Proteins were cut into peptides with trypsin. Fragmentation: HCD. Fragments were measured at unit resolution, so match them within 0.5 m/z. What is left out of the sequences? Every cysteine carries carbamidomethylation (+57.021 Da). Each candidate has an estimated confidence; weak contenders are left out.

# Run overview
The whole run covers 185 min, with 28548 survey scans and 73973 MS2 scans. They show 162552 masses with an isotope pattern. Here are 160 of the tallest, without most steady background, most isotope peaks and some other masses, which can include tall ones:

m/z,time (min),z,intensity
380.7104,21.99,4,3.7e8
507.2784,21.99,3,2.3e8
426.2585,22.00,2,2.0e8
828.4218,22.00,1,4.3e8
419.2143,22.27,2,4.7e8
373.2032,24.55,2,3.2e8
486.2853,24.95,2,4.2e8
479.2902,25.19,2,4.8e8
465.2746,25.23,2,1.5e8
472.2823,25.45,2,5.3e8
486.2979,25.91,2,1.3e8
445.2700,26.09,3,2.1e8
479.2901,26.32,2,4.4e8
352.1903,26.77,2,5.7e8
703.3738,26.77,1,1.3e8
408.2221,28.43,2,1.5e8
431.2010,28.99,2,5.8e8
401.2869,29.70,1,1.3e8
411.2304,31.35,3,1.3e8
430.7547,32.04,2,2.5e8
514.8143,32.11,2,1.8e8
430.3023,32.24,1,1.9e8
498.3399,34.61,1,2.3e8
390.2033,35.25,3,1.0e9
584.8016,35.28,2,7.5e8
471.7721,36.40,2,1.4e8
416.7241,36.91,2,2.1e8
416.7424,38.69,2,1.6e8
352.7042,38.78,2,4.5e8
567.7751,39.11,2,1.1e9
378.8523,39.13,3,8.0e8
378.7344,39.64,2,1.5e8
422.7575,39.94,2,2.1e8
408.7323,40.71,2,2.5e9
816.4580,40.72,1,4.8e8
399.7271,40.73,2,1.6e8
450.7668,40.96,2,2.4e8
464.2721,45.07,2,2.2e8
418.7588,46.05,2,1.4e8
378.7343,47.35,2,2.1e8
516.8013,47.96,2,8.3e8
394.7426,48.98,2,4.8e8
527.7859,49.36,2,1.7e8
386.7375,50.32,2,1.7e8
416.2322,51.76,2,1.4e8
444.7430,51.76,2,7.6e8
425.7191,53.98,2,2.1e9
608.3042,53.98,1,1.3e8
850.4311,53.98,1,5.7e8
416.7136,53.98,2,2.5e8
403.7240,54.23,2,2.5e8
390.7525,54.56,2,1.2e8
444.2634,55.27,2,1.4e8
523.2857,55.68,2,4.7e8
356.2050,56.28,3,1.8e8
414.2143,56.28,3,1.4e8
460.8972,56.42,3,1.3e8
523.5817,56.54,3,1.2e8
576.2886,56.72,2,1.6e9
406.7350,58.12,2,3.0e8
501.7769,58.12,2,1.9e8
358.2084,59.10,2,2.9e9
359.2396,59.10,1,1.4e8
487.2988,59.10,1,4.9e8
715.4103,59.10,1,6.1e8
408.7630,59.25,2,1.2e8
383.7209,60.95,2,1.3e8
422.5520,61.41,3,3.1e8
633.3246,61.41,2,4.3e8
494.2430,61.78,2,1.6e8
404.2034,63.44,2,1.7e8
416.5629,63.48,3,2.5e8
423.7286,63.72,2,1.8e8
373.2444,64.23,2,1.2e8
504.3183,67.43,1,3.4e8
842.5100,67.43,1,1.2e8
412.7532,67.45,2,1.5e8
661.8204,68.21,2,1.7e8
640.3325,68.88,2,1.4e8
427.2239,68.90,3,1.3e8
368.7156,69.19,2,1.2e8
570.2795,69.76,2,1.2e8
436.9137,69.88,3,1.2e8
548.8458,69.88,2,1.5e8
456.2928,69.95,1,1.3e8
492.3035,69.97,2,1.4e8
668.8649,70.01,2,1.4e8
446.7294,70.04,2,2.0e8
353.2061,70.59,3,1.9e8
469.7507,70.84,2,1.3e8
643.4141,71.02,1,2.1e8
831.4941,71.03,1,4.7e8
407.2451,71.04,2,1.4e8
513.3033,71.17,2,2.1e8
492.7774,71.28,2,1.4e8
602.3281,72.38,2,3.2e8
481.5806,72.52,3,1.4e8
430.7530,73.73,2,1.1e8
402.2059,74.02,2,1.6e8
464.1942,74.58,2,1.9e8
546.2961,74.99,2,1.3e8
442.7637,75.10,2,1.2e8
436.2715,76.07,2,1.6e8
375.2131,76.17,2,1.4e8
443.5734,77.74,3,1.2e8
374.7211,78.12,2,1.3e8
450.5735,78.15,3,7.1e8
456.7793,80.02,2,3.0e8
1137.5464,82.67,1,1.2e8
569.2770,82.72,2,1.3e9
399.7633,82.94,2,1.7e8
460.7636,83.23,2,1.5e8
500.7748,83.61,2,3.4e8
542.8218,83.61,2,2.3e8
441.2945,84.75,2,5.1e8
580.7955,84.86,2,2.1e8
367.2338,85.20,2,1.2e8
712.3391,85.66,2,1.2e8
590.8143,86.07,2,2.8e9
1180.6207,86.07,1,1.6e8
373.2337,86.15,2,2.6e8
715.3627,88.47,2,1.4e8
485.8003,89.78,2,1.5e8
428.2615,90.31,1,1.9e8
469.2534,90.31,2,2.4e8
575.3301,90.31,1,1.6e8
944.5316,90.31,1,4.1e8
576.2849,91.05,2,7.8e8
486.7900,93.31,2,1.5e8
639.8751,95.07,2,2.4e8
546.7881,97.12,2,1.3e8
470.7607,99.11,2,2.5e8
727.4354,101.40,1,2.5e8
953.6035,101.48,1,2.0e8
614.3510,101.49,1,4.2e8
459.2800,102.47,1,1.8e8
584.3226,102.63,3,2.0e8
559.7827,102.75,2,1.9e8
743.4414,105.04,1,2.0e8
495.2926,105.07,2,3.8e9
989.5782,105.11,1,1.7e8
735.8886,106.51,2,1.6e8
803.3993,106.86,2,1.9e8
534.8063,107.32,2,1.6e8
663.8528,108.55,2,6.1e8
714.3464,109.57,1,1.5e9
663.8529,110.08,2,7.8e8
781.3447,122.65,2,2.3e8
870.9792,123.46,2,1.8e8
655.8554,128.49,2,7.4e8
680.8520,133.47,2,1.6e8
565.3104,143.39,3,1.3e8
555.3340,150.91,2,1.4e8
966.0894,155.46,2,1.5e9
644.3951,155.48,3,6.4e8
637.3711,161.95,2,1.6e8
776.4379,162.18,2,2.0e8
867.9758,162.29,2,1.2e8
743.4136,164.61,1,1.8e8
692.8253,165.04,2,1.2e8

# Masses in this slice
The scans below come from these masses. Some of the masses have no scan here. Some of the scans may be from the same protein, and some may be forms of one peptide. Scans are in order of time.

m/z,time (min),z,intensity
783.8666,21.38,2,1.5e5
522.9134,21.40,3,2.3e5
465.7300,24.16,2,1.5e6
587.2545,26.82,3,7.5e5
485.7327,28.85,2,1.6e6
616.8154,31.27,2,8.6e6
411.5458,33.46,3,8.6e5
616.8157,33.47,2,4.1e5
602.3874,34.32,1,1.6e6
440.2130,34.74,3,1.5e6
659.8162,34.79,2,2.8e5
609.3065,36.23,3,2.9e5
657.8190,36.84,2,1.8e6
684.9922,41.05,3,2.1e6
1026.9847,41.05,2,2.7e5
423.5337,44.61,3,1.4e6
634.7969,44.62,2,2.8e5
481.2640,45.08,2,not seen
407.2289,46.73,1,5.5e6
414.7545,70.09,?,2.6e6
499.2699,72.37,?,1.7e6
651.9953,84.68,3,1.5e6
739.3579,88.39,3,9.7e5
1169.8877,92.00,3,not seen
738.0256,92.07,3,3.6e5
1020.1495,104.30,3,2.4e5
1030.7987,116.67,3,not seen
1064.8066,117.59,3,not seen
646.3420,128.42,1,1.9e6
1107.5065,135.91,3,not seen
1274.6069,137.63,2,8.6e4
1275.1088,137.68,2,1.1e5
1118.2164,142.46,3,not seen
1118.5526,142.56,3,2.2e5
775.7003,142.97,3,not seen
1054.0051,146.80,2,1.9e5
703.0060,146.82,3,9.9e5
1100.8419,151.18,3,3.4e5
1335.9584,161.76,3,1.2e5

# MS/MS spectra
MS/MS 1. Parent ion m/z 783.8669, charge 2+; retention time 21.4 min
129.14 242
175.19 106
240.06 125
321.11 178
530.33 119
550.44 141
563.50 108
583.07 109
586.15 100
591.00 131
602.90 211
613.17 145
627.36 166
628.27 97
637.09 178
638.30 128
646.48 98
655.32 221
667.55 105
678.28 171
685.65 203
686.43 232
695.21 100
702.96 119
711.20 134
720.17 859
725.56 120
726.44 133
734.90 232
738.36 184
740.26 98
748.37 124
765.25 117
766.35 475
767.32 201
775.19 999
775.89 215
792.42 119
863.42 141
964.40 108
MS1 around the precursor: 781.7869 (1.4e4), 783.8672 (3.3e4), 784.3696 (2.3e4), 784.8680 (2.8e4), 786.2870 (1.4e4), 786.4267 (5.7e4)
Best candidate: KEESETANKNDSSK
Conf.: high
Alternatives: nothing close
Fragment annotation:
- 129.14: y1-H2O
- 240.06: b2-H2O
- 321.11: y3
- 586.15: b5-NH3
- 591.00: y11^2
- 655.32: y12^2
- 678.28: y6
- 720.17: y13^2
- 792.42: y7
- 863.42: y8
- 964.40: y9

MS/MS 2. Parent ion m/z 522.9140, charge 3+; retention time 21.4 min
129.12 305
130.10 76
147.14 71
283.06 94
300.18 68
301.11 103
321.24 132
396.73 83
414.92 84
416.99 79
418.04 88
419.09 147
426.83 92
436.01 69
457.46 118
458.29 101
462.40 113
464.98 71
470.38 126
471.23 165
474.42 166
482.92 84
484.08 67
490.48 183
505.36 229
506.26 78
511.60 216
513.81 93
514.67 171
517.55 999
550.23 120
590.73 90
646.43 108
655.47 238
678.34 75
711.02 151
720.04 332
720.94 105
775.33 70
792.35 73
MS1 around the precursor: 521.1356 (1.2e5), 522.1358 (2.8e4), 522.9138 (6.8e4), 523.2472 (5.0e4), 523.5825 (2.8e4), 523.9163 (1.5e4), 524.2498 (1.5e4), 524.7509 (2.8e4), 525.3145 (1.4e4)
Same neutral mass as scan 1, at another charge and at about the same time. The peaks in common include scan 1's y3, y6, y7, y11^2, y12^2 and y13^2.
Best candidate: KEESETANKNDSSK
Conf.: high
Alternatives: nothing close
Fragment annotation:
- 129.12: y1-H2O
- 147.14: y1
- 321.24: y3
- 396.73: y7^2
- 482.92: y9^2
- 550.23: y5
- 590.73: y11^2
- 655.47: y12^2
- 678.34: y6
- 711.02: b13^2 or y13-H2O^2
- 720.04: y13^2
- 775.33: b7
- 792.35: y7

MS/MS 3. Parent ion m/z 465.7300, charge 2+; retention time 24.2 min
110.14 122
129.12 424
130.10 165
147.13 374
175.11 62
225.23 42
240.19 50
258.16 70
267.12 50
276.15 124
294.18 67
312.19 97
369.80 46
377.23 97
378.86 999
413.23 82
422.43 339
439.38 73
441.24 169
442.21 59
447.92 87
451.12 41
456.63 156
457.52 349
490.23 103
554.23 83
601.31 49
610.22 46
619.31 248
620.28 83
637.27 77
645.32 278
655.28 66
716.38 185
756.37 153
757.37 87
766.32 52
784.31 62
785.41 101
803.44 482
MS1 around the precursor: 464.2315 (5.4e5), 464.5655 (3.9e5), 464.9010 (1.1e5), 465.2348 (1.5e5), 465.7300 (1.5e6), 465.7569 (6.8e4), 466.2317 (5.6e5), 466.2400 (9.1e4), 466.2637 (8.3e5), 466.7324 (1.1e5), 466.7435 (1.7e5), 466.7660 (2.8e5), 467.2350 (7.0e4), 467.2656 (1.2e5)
Best candidate: SSHEITEK
Conf.: high
Alternatives: nothing close
Fragment annotation:
- 110.14: imm H
- 129.12: y1-H2O
- 147.13: y1
- 175.11: b2
- 258.16: y2-H2O
- 276.15: y2
- 294.18: b3-H2O
- 312.19: b3
- 369.80: y6-H2O^2
- 377.23: y3
- 378.86: y6^2
- 413.23: y7-H2O^2 or a4
- 422.43: y7^2
- 441.24: b4
- 442.21: b4 M+1
- 456.63: precursor-H2O^2
- 490.23: y4
- 554.23: b5
- 601.31: y5-H2O
- 619.31: y5
- 620.28: y5 M+1
- 637.27: b6-H2O
- 655.28: b6
- 756.37: y6
- 757.37: y6 M+1
- 766.32: b7-H2O
- 784.31: b7

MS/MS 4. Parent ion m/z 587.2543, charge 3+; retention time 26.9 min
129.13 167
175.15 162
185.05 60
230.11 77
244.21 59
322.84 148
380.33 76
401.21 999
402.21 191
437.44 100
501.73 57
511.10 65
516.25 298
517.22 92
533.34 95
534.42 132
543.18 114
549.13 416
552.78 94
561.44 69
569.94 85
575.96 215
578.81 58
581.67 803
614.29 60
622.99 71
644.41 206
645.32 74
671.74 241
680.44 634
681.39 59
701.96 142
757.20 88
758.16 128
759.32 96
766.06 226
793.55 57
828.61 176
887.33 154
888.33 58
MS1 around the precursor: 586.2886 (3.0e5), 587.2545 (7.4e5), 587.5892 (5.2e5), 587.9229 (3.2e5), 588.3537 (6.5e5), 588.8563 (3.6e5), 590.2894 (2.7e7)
Best candidate: DNQDREENDKDPER
Conf.: high
Alternatives: nothing close
Fragment annotation:
- 175.15: y1
- 230.11: b2
- 322.84: y5^2
- 380.33: y6^2
- 401.21: y3
- 402.21: y3 M+1
- 437.44: y7^2
- 511.10: y12^3
- 516.25: y4
- 517.22: y4 M+1
- 549.13: y13^3
- 581.67: precursor-H2O^3
- 622.99: b10^2
- 644.41: y5 or y10^2
- 671.74: b11-NH3^2 or b11-H2O^2
- 680.44: b11^2
- 701.96: y11^2
- 758.16: b6
- 759.32: y6
- 766.06: y12^2
- 793.55: b13^2
- 887.33: b7
- 888.33: b7 M+1

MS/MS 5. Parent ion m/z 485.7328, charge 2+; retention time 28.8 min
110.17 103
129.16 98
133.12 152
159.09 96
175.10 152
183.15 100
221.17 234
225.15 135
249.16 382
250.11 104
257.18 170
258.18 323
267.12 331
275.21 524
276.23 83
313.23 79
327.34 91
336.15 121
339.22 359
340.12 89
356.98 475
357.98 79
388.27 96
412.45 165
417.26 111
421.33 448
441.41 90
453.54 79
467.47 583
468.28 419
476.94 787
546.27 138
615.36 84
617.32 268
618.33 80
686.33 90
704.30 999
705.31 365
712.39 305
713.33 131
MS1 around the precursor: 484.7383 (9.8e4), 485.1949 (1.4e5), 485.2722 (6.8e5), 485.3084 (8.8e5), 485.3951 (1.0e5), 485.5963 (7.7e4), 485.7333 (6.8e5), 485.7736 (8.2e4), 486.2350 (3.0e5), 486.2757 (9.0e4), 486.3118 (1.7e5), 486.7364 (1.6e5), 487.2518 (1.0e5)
Best candidate: EHSAELER
Conf.: high
Alternatives: nothing close
Fragment annotation:
- 110.17: imm H
- 175.10: y1
- 249.16: b2-H2O
- 267.12: b2
- 336.15: b3-H2O
- 417.26: y3
- 421.33: y7^2
- 476.94: precursor-H2O^2
- 546.27: y4
- 617.32: y5
- 618.33: y5 M+1
- 686.33: y6-H2O
- 704.30: y6
- 705.31: y6 M+1

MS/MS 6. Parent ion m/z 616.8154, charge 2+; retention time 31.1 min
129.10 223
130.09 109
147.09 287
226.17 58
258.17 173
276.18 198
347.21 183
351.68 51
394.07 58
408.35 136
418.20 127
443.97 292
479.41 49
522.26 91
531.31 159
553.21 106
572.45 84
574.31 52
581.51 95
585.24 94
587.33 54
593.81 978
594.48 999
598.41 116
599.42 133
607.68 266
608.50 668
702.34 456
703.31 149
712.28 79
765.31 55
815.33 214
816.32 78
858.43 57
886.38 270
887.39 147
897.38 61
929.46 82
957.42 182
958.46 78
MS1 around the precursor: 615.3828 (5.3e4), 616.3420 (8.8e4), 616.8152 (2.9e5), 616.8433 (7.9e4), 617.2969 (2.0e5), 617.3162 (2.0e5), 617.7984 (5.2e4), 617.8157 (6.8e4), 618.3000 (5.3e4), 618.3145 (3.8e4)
Best candidate: RSSQAGDIAAEK
Conf.: high
Alternatives: nothing close
Fragment annotation:
- 129.10: a1 or y1-H2O
- 147.09: y1
- 226.17: b2-H2O
- 258.17: y2-H2O
- 276.18: y2
- 347.21: y3
- 351.68: b7^2
- 408.35: b8^2
- 418.20: y4
- 479.41: b10^2
- 531.31: y5
- 587.33: b6
- 607.68: precursor-H2O^2
- 702.34: b7
- 703.31: y7
- 815.33: b8
- 816.32: b8 M+1
- 858.43: a9
- 886.38: b9
- 887.39: b9 M+1
- 929.46: a10
- 957.42: b10
- 958.46: b10 M+1

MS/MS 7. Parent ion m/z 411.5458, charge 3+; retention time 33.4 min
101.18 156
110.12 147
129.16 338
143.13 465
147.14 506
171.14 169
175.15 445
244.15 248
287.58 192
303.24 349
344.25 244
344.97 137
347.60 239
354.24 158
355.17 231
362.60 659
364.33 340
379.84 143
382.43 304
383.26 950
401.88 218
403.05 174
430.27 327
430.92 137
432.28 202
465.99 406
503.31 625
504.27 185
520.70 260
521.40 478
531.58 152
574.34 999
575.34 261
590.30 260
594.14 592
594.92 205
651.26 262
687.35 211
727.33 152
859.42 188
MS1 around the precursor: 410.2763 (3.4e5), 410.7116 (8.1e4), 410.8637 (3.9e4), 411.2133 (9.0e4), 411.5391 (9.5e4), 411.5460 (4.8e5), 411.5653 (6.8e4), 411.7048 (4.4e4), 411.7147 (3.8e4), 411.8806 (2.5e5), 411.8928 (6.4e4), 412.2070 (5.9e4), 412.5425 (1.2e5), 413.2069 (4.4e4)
Best candidate: TKGSGDLAEQAR
Conf.: high
Alternatives: nothing close
Fragment annotation:
- 175.15: y1
- 344.25: y6^2
- 401.88: y7^2
- 430.27: y8^2 or b9^2
- 503.31: y4
- 504.27: y4 M+1
- 574.34: y5
- 575.34: y5 M+1
- 687.35: y6
- 859.42: y8 or b9

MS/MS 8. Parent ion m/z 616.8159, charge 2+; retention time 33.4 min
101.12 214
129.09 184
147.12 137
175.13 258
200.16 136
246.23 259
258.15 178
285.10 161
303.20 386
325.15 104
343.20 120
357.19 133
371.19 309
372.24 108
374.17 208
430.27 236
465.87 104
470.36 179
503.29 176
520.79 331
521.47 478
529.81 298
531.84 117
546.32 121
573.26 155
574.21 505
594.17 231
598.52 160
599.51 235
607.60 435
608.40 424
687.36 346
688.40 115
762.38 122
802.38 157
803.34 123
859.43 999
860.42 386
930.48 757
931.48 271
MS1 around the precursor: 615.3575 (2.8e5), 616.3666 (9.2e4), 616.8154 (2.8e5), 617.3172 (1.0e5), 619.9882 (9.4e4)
The same neutral mass as scan 7, at another charge and at about the same time. The peaks in common include that scan's y1, y4, y5 and y6.
Best candidate: TKGSGDLAEQAR
Conf.: fairly high
Alternatives: nothing close
Fragment annotation:
- 175.13: y1
- 246.23: y2
- 357.19: b4-NH3 or y3-NH3
- 374.17: y3 or b4
- 430.27: y8^2 or b9^2
- 503.29: y4
- 529.81: b11^2
- 546.32: b6
- 574.21: y5
- 607.60: precursor-H2O^2
- 687.36: y6
- 688.40: y6 M+1
- 802.38: y7
- 859.43: y8
- 860.42: y8 M+1

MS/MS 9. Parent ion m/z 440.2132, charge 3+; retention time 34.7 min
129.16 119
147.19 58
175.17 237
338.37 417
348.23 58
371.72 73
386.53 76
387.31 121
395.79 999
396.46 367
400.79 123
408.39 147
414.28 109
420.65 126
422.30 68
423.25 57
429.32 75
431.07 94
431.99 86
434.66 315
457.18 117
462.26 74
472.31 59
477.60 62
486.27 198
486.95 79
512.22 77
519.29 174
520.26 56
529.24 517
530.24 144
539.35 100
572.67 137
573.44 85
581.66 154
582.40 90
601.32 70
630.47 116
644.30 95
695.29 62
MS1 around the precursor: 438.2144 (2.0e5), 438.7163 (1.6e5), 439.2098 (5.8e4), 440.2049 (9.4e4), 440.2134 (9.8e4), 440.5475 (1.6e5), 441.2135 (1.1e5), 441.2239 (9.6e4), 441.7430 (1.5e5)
Best candidate: RGAEDDRGPW[Trp->Kynurenin]R
Conf.: fairly high
Alternatives: nothing close
Fragment annotation:
- 129.16: a1
- 175.17: y1
- 338.37: y5^2
- 348.23: y2-NH3
- 395.79: y6^2
- 400.79: b7^2
- 414.28: b4
- 429.32: b8^2
- 462.26: y3
- 512.22: b5-NH3
- 519.29: y4
- 520.26: y4 M+1
- 529.24: b5
- 530.24: b5 M+1
- 572.67: b10^2 or y10-H2O^2
- 581.66: y10^2
- 644.30: b6

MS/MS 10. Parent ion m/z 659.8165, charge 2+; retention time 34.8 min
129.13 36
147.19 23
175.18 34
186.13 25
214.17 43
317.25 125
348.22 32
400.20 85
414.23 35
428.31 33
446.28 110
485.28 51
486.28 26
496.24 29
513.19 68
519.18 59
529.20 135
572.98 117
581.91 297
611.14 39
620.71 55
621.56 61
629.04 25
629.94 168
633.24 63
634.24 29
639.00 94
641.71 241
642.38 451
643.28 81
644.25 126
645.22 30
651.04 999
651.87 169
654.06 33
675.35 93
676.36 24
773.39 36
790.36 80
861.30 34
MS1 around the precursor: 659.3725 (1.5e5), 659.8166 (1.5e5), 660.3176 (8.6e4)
Same neutral mass as scan 9, at another charge and at about the same time. Shared peaks include that scan's b4, b5, b6, y1, y4 and y10^2.
Best candidate: RGAEDDRGPW[Trp->Kynurenin]R
Conf.: fairly high
Alternatives: nothing close
Fragment annotation:
- 129.13: a1
- 175.18: y1
- 186.13: a2
- 214.17: b2
- 348.22: y2-NH3
- 414.23: b4
- 519.18: y4
- 529.20: b5
- 572.98: b10^2 or y10-H2O^2
- 581.91: y10^2
- 644.25: b6
- 645.22: b6 M+1
- 651.04: precursor-H2O^2
- 675.35: y5
- 676.36: y5 M+1
- 773.39: y6-NH3
- 790.36: y6

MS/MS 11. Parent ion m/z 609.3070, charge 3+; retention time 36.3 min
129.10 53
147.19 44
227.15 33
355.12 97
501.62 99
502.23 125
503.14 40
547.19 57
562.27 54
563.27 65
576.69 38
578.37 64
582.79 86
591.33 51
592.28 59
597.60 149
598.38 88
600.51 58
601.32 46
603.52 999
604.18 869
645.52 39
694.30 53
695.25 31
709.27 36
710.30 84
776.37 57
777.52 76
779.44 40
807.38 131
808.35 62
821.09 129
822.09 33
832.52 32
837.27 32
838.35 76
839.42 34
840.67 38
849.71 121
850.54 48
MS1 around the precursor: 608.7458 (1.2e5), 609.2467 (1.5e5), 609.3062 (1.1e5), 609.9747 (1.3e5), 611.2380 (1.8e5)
Best candidate: QGSGARPGLPEKEENEK
Conf.: fairly high
Alternatives: nothing close
Fragment annotation:
- 129.10: y1-H2O
- 147.19: y1
- 501.62: y8^2
- 603.52: precursor-H2O^3
- 710.30: b14-NH3^2 or b14-H2O^2
- 776.37: y6
- 777.52: y14^2
- 807.38: b9-NH3
- 808.35: b9-NH3 M+1
- 821.09: y15^2
- 849.71: y16^2

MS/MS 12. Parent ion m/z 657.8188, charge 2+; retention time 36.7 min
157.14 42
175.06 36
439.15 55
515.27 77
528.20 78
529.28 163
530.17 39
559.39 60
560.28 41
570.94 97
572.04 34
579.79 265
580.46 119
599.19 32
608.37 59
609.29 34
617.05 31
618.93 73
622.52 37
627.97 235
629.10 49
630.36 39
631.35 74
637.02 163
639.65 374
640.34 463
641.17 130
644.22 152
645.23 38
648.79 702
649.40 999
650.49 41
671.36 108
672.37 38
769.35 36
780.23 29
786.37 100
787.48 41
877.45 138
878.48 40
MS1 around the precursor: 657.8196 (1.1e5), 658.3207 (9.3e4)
Compared with scan 9, this peptide measures about 3.99 Da lighter. Recurring here: scan 9's b5, b6 and y1. Shifted by that mass, divided by the ion's charge: scan 9's y4 to 515.27, y10^2 to 579.79.
Best candidate: RGAEDDRGPWR
Conf.: high
Alternatives: nothing close
Fragment annotation:
- 157.14: y1-H2O
- 175.06: y1
- 515.27: y4
- 529.28: b5
- 530.17: b5 M+1
- 570.94: b10^2 or y10-H2O^2
- 579.79: y10^2
- 644.22: b6
- 645.23: b6 M+1
- 648.79: precursor-H2O^2
- 671.36: y5
- 672.37: y5 M+1
- 769.35: y6-NH3
- 786.37: y6
- 787.48: y6 M+1

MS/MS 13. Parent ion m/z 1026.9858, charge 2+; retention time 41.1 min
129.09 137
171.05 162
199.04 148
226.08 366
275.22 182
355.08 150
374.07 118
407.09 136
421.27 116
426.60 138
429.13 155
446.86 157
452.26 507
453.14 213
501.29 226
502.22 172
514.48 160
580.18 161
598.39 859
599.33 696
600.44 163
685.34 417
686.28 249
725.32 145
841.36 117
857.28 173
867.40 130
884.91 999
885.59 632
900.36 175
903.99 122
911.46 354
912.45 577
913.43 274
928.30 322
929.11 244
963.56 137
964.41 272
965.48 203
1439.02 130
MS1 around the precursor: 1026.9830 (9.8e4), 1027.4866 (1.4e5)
Best candidate: TPSPKEEDEEPESPPEKK
Conf.: fairly high
Alternatives: nothing close
Fragment annotation:
- 129.09: y1-H2O
- 171.05: a2
- 199.04: b2
- 275.22: y2
- 501.29: y4
- 598.39: y5
- 685.34: y6
- 867.40: b8-NH3
- 884.91: y15^2
- 911.46: y8
- 928.30: y16^2

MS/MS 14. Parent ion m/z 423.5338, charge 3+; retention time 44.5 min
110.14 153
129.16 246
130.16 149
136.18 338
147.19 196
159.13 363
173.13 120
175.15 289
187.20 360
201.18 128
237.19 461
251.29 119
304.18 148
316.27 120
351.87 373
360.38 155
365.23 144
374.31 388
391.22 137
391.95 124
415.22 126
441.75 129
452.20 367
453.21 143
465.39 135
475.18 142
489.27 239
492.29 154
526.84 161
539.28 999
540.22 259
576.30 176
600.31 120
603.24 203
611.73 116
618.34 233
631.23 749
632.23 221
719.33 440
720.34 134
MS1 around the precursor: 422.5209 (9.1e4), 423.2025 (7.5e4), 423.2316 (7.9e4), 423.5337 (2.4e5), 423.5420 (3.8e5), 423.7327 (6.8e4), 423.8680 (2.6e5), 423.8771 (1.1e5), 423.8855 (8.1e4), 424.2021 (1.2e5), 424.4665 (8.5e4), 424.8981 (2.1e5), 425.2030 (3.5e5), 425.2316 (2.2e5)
Best candidate: SEREEVSSW[Trp->Kynurenin]R
Conf.: fairly high
Alternatives: nothing close
Fragment annotation:
- 175.15: y1
- 187.20: b3^2
- 316.27: b5^2
- 351.87: y8^3
- 365.23: y2
- 452.20: y3
- 453.21: y3 M+1
- 526.84: y8^2
- 539.28: y4
- 540.22: y4 M+1
- 631.23: b5
- 632.23: b5 M+1

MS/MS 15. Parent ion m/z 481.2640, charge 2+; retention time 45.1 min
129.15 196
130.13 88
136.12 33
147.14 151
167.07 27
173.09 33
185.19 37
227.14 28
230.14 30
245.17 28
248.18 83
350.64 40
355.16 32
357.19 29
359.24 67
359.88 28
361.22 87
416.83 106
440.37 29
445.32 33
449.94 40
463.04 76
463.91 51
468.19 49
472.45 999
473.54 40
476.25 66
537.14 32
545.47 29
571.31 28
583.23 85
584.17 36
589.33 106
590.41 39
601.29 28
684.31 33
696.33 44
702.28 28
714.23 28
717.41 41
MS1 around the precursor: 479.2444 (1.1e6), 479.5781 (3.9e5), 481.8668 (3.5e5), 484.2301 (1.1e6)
Best candidate: EDKLDLTK
Conf.: high
Alternatives: nothing close
Fragment annotation:
- 129.15: y1-H2O
- 147.14: y1
- 227.14: b2-H2O
- 245.17: b2
- 248.18: y2
- 355.16: b3-H2O
- 359.24: y6^2
- 361.22: y3
- 416.83: y7^2
- 468.19: b4-H2O
- 472.45: precursor-H2O^2
- 476.25: y4
- 571.31: y5-H2O
- 583.23: b5-H2O
- 589.33: y5
- 590.41: y5 M+1
- 601.29: b5
- 696.33: b6-H2O
- 717.41: y6

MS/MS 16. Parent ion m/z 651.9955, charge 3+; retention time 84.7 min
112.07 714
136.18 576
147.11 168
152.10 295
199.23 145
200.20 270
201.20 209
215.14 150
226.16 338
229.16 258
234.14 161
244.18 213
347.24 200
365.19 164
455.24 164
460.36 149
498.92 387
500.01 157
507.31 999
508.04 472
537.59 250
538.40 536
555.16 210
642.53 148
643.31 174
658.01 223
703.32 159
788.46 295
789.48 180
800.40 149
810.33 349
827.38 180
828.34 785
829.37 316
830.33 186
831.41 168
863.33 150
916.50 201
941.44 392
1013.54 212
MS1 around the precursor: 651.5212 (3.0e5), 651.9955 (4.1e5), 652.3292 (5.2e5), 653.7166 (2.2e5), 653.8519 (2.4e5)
Best candidate: NLHCSSELPQNDVLLSK
Conf.: high
Alternatives: nothing close
Fragment annotation:
- 147.11: y1
- 200.20: a2
- 234.14: y2
- 347.24: y3
- 365.19: b3
- 460.36: y4
- 507.31: y9^2
- 788.46: y7
- 789.48: y7 M+1
- 810.33: b7-H2O
- 828.34: b7
- 829.37: b7 M+1
- 916.50: y8
- 941.44: b8
- 1013.54: y9

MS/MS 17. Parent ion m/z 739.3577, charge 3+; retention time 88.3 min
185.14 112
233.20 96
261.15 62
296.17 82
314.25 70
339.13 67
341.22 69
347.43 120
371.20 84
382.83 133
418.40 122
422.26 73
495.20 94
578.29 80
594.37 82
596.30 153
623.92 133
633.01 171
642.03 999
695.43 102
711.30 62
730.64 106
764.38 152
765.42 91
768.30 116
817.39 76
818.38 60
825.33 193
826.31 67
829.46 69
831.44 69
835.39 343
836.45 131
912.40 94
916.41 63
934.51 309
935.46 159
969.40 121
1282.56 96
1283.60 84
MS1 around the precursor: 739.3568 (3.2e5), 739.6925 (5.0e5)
Best candidate: TPAAPASPAAVPSEGSGGSTTGW[Trp->Kynurenin]R
Conf.: fairly high
Alternatives: nothing close
Fragment annotation:
- 341.22: b4
- 382.83: b9^2
- 418.40: b10^2
- 422.26: y3
- 578.29: b7-H2O
- 596.30: b7
- 633.01: y13-H2O^2
- 642.03: y13^2
- 711.30: y6
- 764.38: b9
- 765.42: b9 M+1
- 768.30: y7
- 817.39: b10-H2O
- 825.33: y8
- 826.31: y8 M+1
- 835.39: b10
- 836.45: b10 M+1
- 912.40: y9
- 916.41: b11-H2O
- 934.51: b11
- 935.46: b11 M+1
- 969.40: y10
- 1282.56: y13
- 1283.60: y13 M+1

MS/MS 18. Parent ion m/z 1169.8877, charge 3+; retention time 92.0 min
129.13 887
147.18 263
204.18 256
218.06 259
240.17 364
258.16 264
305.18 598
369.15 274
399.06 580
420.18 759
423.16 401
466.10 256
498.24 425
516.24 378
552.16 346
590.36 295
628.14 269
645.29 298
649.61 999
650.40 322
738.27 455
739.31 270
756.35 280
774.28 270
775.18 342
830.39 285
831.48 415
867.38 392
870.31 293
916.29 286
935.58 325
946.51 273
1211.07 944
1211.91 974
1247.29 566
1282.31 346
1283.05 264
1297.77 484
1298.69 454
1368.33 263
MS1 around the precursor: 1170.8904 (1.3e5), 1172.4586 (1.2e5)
Best candidate: EEKEEETAAAPPVEEGEEQKPPAAEELAVDTGK
Conf.: fairly high
Alternatives: nothing close
Fragment annotation:
- 129.13: y1-H2O
- 147.18: y1
- 204.18: y2
- 305.18: y3
- 369.15: b3-H2O
- 420.18: y4
- 498.24: b4-H2O
- 516.24: b4
- 590.36: y6
- 645.29: b5
- 649.61: y13^2
- 774.28: b6
- 775.18: y22^3
- 831.48: y24^3
- 946.51: b8
- 1211.07: y23^2
- 1297.77: y13
- 1298.69: y13 M+1

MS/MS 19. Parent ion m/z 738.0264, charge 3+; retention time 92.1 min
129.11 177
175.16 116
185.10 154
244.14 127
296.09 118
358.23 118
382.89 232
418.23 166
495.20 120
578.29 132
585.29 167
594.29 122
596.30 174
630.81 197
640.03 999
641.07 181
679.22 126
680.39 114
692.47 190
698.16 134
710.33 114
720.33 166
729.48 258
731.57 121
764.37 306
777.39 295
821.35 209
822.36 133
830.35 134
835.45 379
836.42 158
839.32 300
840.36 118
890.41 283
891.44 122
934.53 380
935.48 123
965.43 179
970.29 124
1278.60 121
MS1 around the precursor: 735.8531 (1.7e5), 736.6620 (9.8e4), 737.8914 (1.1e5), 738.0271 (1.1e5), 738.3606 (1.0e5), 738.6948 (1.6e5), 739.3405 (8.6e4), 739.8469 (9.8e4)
Compared with scan 17, the neutral mass is about 3.99 Da lighter. Shared peaks include that scan's b7, b10 and b11. Shifted by that mass, divided by the ion's charge: scan 17's y3 to 418.23, y8 to 821.35, y10 to 965.43, y13 to 1278.60, y13^2 to 640.03.
Best candidate: TPAAPASPAAVPSEGSGGSTTGWR
Conf.: fairly high
Alternatives: nothing close
Fragment annotation:
- 175.16: y1
- 382.89: y7^2 or b9^2
- 418.23: y3
- 578.29: b7-H2O
- 596.30: b7
- 630.81: y13-H2O^2
- 640.03: y13^2
- 764.37: y7 or b9
- 821.35: y8
- 822.36: y8 M+1
- 835.45: b10
- 836.42: b10 M+1
- 890.41: y9-H2O
- 934.53: b11
- 935.48: b11 M+1
- 965.43: y10
- 1278.60: y13

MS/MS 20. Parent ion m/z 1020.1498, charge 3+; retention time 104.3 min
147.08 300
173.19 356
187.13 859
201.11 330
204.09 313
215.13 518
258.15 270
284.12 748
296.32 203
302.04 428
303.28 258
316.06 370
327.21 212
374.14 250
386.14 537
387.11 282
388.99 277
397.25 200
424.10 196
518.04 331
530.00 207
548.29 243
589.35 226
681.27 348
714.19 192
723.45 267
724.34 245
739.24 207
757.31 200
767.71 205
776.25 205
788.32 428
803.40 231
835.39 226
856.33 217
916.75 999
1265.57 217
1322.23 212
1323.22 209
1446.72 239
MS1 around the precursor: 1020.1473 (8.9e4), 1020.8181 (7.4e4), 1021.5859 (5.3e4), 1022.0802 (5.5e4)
Best candidate: DVSLDSDAAGPPTPCKPSSPGADSSLSSAVGK picked at isotope +1
Conf.: fairly high
Alternatives: nothing close
Fragment annotation:
- 147.08: y1
- 187.13: a2
- 204.09: y2
- 215.13: b2
- 284.12: b3-H2O
- 302.04: b3
- 374.14: y4
- 397.25: b4-H2O
- 548.29: y6
- 589.35: a6
- 714.19: b7-H2O
- 776.25: y25^3
- 788.32: y17^2
- 803.40: b8
- 835.39: y9
- 856.33: b9-H2O
- 916.75: y19^2
- 1322.23: y28^2
- 1446.72: y16

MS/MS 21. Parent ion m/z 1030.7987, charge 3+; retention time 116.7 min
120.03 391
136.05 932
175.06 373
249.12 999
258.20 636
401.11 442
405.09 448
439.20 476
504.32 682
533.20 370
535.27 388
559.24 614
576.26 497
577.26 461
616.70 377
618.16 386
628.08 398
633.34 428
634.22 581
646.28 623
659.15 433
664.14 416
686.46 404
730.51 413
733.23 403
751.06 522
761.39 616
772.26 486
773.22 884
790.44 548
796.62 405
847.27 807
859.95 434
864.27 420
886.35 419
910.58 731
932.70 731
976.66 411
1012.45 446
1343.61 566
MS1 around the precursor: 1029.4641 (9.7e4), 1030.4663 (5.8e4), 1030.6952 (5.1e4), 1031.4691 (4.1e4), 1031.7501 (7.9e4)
Best candidate: LYQECCTIAMTEEVEDEQVKETVER picked at isotope +1
Conf.: fairly high
Alternatives: nothing close
Fragment annotation:
- 136.05: imm Y
- 175.06: y1
- 249.12: a2
- 405.09: b3
- 504.32: y4
- 633.34: y5
- 751.06: b12^2
- 761.39: y6
- 859.95: y14^2
- 910.58: y15^2

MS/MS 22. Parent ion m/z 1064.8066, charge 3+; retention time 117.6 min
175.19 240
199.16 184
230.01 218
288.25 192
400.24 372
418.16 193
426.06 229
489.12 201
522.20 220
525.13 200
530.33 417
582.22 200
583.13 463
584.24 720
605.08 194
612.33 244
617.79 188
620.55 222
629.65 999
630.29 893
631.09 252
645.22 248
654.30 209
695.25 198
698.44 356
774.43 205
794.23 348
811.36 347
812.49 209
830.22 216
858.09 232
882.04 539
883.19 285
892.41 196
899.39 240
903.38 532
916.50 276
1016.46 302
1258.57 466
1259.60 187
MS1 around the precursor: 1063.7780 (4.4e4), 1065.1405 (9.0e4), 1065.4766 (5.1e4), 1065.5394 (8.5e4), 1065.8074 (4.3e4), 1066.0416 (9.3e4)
Best candidate: DNSTASASLASNGTSGGQEAGAPEEEEDELLR
Conf.: fairly high
Alternatives: nothing close
Fragment annotation:
- 175.19: y1
- 230.01: b2
- 288.25: y2
- 418.16: b4
- 489.12: b5
- 530.33: y4
- 645.22: y5
- 774.43: y6
- 858.09: y15^2
- 903.38: y7
- 1016.46: b23^2
- 1258.57: y10
- 1259.60: y10 M+1

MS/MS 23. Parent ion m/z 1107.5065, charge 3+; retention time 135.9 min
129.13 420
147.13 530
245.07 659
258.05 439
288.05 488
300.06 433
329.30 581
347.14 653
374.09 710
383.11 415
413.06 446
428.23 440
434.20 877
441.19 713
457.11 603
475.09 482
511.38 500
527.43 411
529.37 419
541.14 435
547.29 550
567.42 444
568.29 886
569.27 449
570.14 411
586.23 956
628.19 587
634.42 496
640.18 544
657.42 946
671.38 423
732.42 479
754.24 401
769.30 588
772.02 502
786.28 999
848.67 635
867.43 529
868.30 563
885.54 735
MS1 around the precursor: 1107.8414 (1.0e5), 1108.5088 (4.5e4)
Best candidate: QESLQAEVIPDPM[Oxidation]EGEQTW[Trp->Kynurenin]PTEEELSEAK
Conf.: very low
Alternatives: nothing close
Fragment annotation:
- 129.13: y1-H2O
- 147.13: y1
- 258.05: b2
- 347.14: y3
- 434.20: y4
- 547.29: y5
- 568.29: b5-H2O
- 569.27: b5-H2O M+1
- 586.23: b5
- 786.28: b7
- 867.43: b8-H2O
- 885.54: b16^2

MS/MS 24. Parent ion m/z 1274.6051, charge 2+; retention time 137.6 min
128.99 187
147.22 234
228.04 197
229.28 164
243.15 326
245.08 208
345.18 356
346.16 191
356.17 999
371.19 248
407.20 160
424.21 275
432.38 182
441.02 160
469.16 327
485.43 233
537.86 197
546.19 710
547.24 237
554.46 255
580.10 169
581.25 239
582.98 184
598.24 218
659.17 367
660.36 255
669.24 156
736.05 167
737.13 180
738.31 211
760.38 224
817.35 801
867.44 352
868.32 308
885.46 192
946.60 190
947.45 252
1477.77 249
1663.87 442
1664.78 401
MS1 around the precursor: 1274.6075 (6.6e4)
Best candidate: LNQLESSLWEEASDEGTLGGSPTK
Conf.: high
Alternatives: nothing close
Fragment annotation:
- 128.99: y1-H2O
- 147.22: y1
- 228.04: b2
- 345.18: y3
- 356.17: b3
- 432.38: y4
- 469.16: b4
- 546.19: y6
- 547.24: y6 M+1
- 580.10: b5-H2O
- 581.25: b5-NH3
- 598.24: b5
- 659.17: y7
- 760.38: y8
- 817.35: y9
- 867.44: b8-H2O
- 885.46: b8
- 946.60: y10
- 1477.77: y15
- 1663.87: y16
- 1664.78: y16 M+1

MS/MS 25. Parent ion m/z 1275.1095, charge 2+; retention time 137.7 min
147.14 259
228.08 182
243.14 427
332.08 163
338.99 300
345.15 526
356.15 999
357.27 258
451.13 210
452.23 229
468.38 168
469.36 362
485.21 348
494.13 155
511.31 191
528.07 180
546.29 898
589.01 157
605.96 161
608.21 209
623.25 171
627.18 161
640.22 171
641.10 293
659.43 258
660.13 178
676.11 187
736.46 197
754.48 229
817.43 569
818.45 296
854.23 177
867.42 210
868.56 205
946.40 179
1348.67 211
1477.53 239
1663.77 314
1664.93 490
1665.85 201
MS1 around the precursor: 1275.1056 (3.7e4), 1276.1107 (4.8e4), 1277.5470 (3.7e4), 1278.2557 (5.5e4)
Best candidate: LNQLESSLWEEASDEGTLGGSPTK picked at isotope +1
Conf.: high
Alternatives: nothing close
Fragment annotation:
- 147.14: y1
- 228.08: b2
- 345.15: y3
- 356.15: b3
- 357.27: b3 M+1
- 451.13: b4-H2O
- 452.23: b4-NH3
- 469.36: b4
- 546.29: y6
- 659.43: y7
- 754.48: b7-H2O
- 817.43: y9
- 818.45: y9 M+1
- 867.42: b8-H2O
- 946.40: y10
- 1348.67: y14
- 1477.53: y15
- 1663.77: y16

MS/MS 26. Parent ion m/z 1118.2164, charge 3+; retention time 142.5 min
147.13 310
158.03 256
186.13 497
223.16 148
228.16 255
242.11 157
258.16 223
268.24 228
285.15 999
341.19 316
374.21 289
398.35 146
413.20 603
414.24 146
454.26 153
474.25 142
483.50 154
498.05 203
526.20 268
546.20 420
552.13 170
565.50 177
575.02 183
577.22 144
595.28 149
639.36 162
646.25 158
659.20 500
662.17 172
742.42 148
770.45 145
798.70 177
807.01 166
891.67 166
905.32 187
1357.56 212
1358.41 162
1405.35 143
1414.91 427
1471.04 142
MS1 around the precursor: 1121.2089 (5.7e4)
Best candidate: NAVQIISSALDTDNESTKDTENTFVLGDVQK
Conf.: fairly high
Alternatives: nothing close
Fragment annotation:
- 147.13: y1
- 158.03: a2
- 186.13: b2
- 258.16: y2-NH3
- 268.24: b3-NH3
- 285.15: b3
- 374.21: y3
- 413.20: b4
- 414.24: b4 M+1
- 526.20: b5
- 546.20: y5
- 639.36: b6
- 659.20: y6
- 891.67: y16^2
- 905.32: y8
- 1357.56: y25^2
- 1405.35: y26-H2O^2
- 1471.04: y27^2

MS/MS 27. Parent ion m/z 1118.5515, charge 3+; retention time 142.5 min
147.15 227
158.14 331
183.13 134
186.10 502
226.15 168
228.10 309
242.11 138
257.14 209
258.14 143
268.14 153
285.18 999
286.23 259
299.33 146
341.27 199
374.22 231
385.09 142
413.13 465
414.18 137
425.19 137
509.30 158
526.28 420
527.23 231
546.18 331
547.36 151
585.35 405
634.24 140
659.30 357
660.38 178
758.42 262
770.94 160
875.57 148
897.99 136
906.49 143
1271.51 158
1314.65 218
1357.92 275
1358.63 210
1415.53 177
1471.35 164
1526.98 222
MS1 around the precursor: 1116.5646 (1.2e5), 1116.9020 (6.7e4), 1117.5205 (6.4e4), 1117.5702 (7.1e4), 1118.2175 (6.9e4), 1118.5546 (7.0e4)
Best candidate: NAVQIISSALDTDNESTKDTENTFVLGDVQK picked at isotope +1
Conf.: low
Alternatives: NAVQIISSALDTDNESTKDTEN[Deamidated]TFVLGDVQK, very low; NAVQIISSALDTDN[Deamidated]ESTKDTENTFVLGDVQK, very low
Fragment annotation for the leading candidate:
- 147.15: y1
- 158.14: a2
- 186.10: b2
- 257.14: a3 or y2-H2O
- 268.14: b3-NH3
- 285.18: b3
- 374.22: y3
- 413.13: b4
- 414.18: b4 M+1
- 509.30: b5-NH3
- 526.28: b5
- 546.18: y5
- 547.36: y5 M+1
- 659.30: y6
- 660.38: y6 M+1
- 758.42: y7
- 1357.92: y25^2

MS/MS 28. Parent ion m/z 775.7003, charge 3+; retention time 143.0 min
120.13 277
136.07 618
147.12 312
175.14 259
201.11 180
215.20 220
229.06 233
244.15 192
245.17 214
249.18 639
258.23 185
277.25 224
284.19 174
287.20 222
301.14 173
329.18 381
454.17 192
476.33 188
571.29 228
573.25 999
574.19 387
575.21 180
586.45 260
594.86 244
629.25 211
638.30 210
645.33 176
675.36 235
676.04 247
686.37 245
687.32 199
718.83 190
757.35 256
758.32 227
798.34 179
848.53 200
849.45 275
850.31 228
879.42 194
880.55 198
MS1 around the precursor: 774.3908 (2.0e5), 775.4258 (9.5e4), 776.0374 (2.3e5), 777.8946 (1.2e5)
Best candidate: ELNDVSGEATAQEMYLPFPGR picked at isotope +1
Conf.: fairly high
Alternatives: nothing close
Fragment annotation:
- 120.13: imm F
- 136.07: imm Y
- 175.14: y1
- 215.20: a2 or y2-NH3
- 287.20: y5^2
- 329.18: y3
- 454.17: b4-H2O
- 476.33: y4
- 571.29: b5
- 573.25: y5
- 574.19: y5 M+1
- 686.37: y6
- 849.45: y7

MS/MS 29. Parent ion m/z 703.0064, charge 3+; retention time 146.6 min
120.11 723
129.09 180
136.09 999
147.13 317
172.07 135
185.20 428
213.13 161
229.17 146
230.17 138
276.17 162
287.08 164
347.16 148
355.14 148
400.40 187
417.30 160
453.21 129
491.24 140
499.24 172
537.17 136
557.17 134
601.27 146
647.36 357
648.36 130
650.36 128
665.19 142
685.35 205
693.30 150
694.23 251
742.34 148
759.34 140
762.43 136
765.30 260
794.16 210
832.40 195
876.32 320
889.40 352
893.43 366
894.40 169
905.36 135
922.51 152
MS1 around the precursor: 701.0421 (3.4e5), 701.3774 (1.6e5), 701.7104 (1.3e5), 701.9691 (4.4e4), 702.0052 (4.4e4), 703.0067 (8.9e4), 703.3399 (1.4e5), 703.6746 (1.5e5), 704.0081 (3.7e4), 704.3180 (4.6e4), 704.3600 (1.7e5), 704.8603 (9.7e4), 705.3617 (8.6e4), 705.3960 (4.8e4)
Best candidate: VINDGLFYYEQDLW[Trp->Kynurenin]AEK
Conf.: fairly high
Alternatives: nothing close
Fragment annotation:
- 120.11: imm F
- 129.09: y1-H2O
- 136.09: imm Y
- 147.13: y1
- 185.20: a2
- 213.13: b2
- 276.17: y2
- 347.16: y3
- 499.24: b5
- 537.17: y4
- 650.36: y5
- 742.34: b7-NH3
- 759.34: b7
- 765.30: y6
- 893.43: y7
- 894.40: y7 M+1
- 922.51: b8

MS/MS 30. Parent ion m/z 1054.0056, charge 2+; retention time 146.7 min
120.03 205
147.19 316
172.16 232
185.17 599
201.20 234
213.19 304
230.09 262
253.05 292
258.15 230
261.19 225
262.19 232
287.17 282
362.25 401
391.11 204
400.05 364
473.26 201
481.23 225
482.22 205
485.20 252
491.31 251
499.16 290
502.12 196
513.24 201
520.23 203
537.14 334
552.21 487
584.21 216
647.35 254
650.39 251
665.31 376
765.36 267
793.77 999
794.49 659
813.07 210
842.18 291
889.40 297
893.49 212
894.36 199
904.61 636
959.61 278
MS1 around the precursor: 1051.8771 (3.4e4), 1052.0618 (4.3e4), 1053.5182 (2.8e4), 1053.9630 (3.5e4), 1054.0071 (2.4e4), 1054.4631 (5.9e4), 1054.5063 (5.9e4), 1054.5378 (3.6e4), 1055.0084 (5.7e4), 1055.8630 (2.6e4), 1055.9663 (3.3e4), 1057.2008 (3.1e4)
Best candidate: VINDGLFYYEQDLW[Trp->Kynurenin]AEK
Conf.: very low
Alternatives: nothing close
Fragment annotation:
- 120.03: imm F
- 147.19: y1
- 185.17: a2
- 213.19: b2
- 258.15: y2-H2O
- 481.23: b5-H2O
- 499.16: b5
- 520.23: y4-NH3
- 537.14: y4
- 650.39: y5
- 765.36: y6
- 893.49: y7

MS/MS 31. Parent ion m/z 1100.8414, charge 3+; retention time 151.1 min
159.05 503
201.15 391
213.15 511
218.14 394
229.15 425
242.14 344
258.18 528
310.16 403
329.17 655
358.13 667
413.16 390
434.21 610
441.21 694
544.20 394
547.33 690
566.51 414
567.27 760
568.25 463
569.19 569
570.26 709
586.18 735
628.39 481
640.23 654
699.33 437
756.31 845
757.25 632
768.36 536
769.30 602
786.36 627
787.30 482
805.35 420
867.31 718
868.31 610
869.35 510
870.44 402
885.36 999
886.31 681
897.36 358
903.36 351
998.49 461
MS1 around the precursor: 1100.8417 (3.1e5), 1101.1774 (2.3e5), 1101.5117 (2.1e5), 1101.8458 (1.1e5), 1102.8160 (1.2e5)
Best candidate: QESLQAEVIPDPMEGEQTWPTEEELSEAK
Conf.: fairly high
Alternatives: nothing close
Fragment annotation:
- 159.05: imm W
- 218.14: y2
- 258.18: b2
- 434.21: y4
- 547.33: y5
- 586.18: b5
- 768.36: b7-H2O
- 786.36: b7
- 805.35: y7
- 867.31: y15^2
- 885.36: b8
- 886.31: b8 M+1
- 998.49: b9

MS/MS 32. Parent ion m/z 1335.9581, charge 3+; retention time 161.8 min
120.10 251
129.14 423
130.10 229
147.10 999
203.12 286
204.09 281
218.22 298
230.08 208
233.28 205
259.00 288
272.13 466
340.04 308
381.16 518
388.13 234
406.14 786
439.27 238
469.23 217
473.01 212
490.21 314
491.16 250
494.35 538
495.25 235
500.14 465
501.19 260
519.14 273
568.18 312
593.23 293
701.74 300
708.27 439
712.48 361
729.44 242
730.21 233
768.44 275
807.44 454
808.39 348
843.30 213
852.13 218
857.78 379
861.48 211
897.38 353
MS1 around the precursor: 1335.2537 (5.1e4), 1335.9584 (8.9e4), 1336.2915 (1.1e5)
Best candidate: EEFINDISGGKPLEVEMAGIEYM[Oxidation]NDDPGMVDVLYAK picked at isotope +1
Conf.: low
Alternatives: EEFINDISGGKPLEVEM[Oxidation]AGIEYMNDDPGMVDVLYAK picked at isotope +1, very low; EEFINDISGGKPLEVEMAGIEYMNDDPGM[Oxidation]VDVLYAK picked at isotope +1, very low
Fragment annotation for the leading candidate:
- 120.10: imm F
- 129.14: y1-H2O
- 147.10: y1
- 218.22: y2
- 259.00: b2
- 381.16: y3
- 388.13: b3-H2O
- 406.14: b3
- 494.35: y4
- 495.25: y4 M+1
- 519.14: b4
- 593.23: y5
- 708.27: y6
- 807.44: y7
- 843.30: b7-H2O
- 861.48: b7

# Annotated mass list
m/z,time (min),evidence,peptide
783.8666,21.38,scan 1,KEESETANKNDSSK
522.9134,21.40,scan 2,KEESETANKNDSSK
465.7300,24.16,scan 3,SSHEITEK
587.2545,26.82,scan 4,DNQDREENDKDPER
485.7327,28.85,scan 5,EHSAELER
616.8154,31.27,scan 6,RSSQAGDIAAEK
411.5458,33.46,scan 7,TKGSGDLAEQAR
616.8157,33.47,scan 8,TKGSGDLAEQAR
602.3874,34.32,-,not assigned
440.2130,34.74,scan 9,RGAEDDRGPW[Trp->Kynurenin]R
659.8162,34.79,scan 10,RGAEDDRGPW[Trp->Kynurenin]R
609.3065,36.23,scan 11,QGSGARPGLPEKEENEK
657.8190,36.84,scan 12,RGAEDDRGPWR
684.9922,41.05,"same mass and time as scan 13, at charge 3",TPSPKEEDEEPESPPEKK
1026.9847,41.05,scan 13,TPSPKEEDEEPESPPEKK
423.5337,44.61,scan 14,SEREEVSSW[Trp->Kynurenin]R
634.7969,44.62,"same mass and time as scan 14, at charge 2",SEREEVSSW[Trp->Kynurenin]R
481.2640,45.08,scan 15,EDKLDLTK
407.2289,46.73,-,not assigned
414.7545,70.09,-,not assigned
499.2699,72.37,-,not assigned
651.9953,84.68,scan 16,NLHCSSELPQNDVLLSK
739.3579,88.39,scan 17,TPAAPASPAAVPSEGSGGSTTGW[Trp->Kynurenin]R
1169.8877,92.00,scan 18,EEKEEETAAAPPVEEGEEQKPPAAEELAVDTGK
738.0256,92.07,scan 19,TPAAPASPAAVPSEGSGGSTTGWR
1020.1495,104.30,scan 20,DVSLDSDAAGPPTPCKPSSPGADSSLSSAVGK picked at isotope +1
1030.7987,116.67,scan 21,LYQECCTIAMTEEVEDEQVKETVER picked at isotope +1
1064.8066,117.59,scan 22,DNSTASASLASNGTSGGQEAGAPEEEEDELLR
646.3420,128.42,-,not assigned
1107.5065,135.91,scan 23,QESLQAEVIPDPM[Oxidation]EGEQTW[Trp->Kynurenin]PTEEELSEAK (only a guess)
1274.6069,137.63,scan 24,LNQLESSLWEEASDEGTLGGSPTK
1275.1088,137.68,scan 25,LNQLESSLWEEASDEGTLGGSPTK picked at isotope +1
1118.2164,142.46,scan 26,NAVQIISSALDTDNESTKDTENTFVLGDVQK
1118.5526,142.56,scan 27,NAVQIISSALDTDNESTKDTENTFVLGDVQK picked at isotope +1 (uncertain)
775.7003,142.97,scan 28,ELNDVSGEATAQEMYLPFPGR picked at isotope +1
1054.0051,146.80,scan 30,VINDGLFYYEQDLW[Trp->Kynurenin]AEK (only a guess)
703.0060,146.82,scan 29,VINDGLFYYEQDLW[Trp->Kynurenin]AEK
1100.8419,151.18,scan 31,QESLQAEVIPDPMEGEQTWPTEEELSEAK
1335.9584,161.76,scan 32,EEFINDISGGKPLEVEMAGIEYM[Oxidation]NDDPGMVDVLYAK picked at isotope +1 (site uncertain)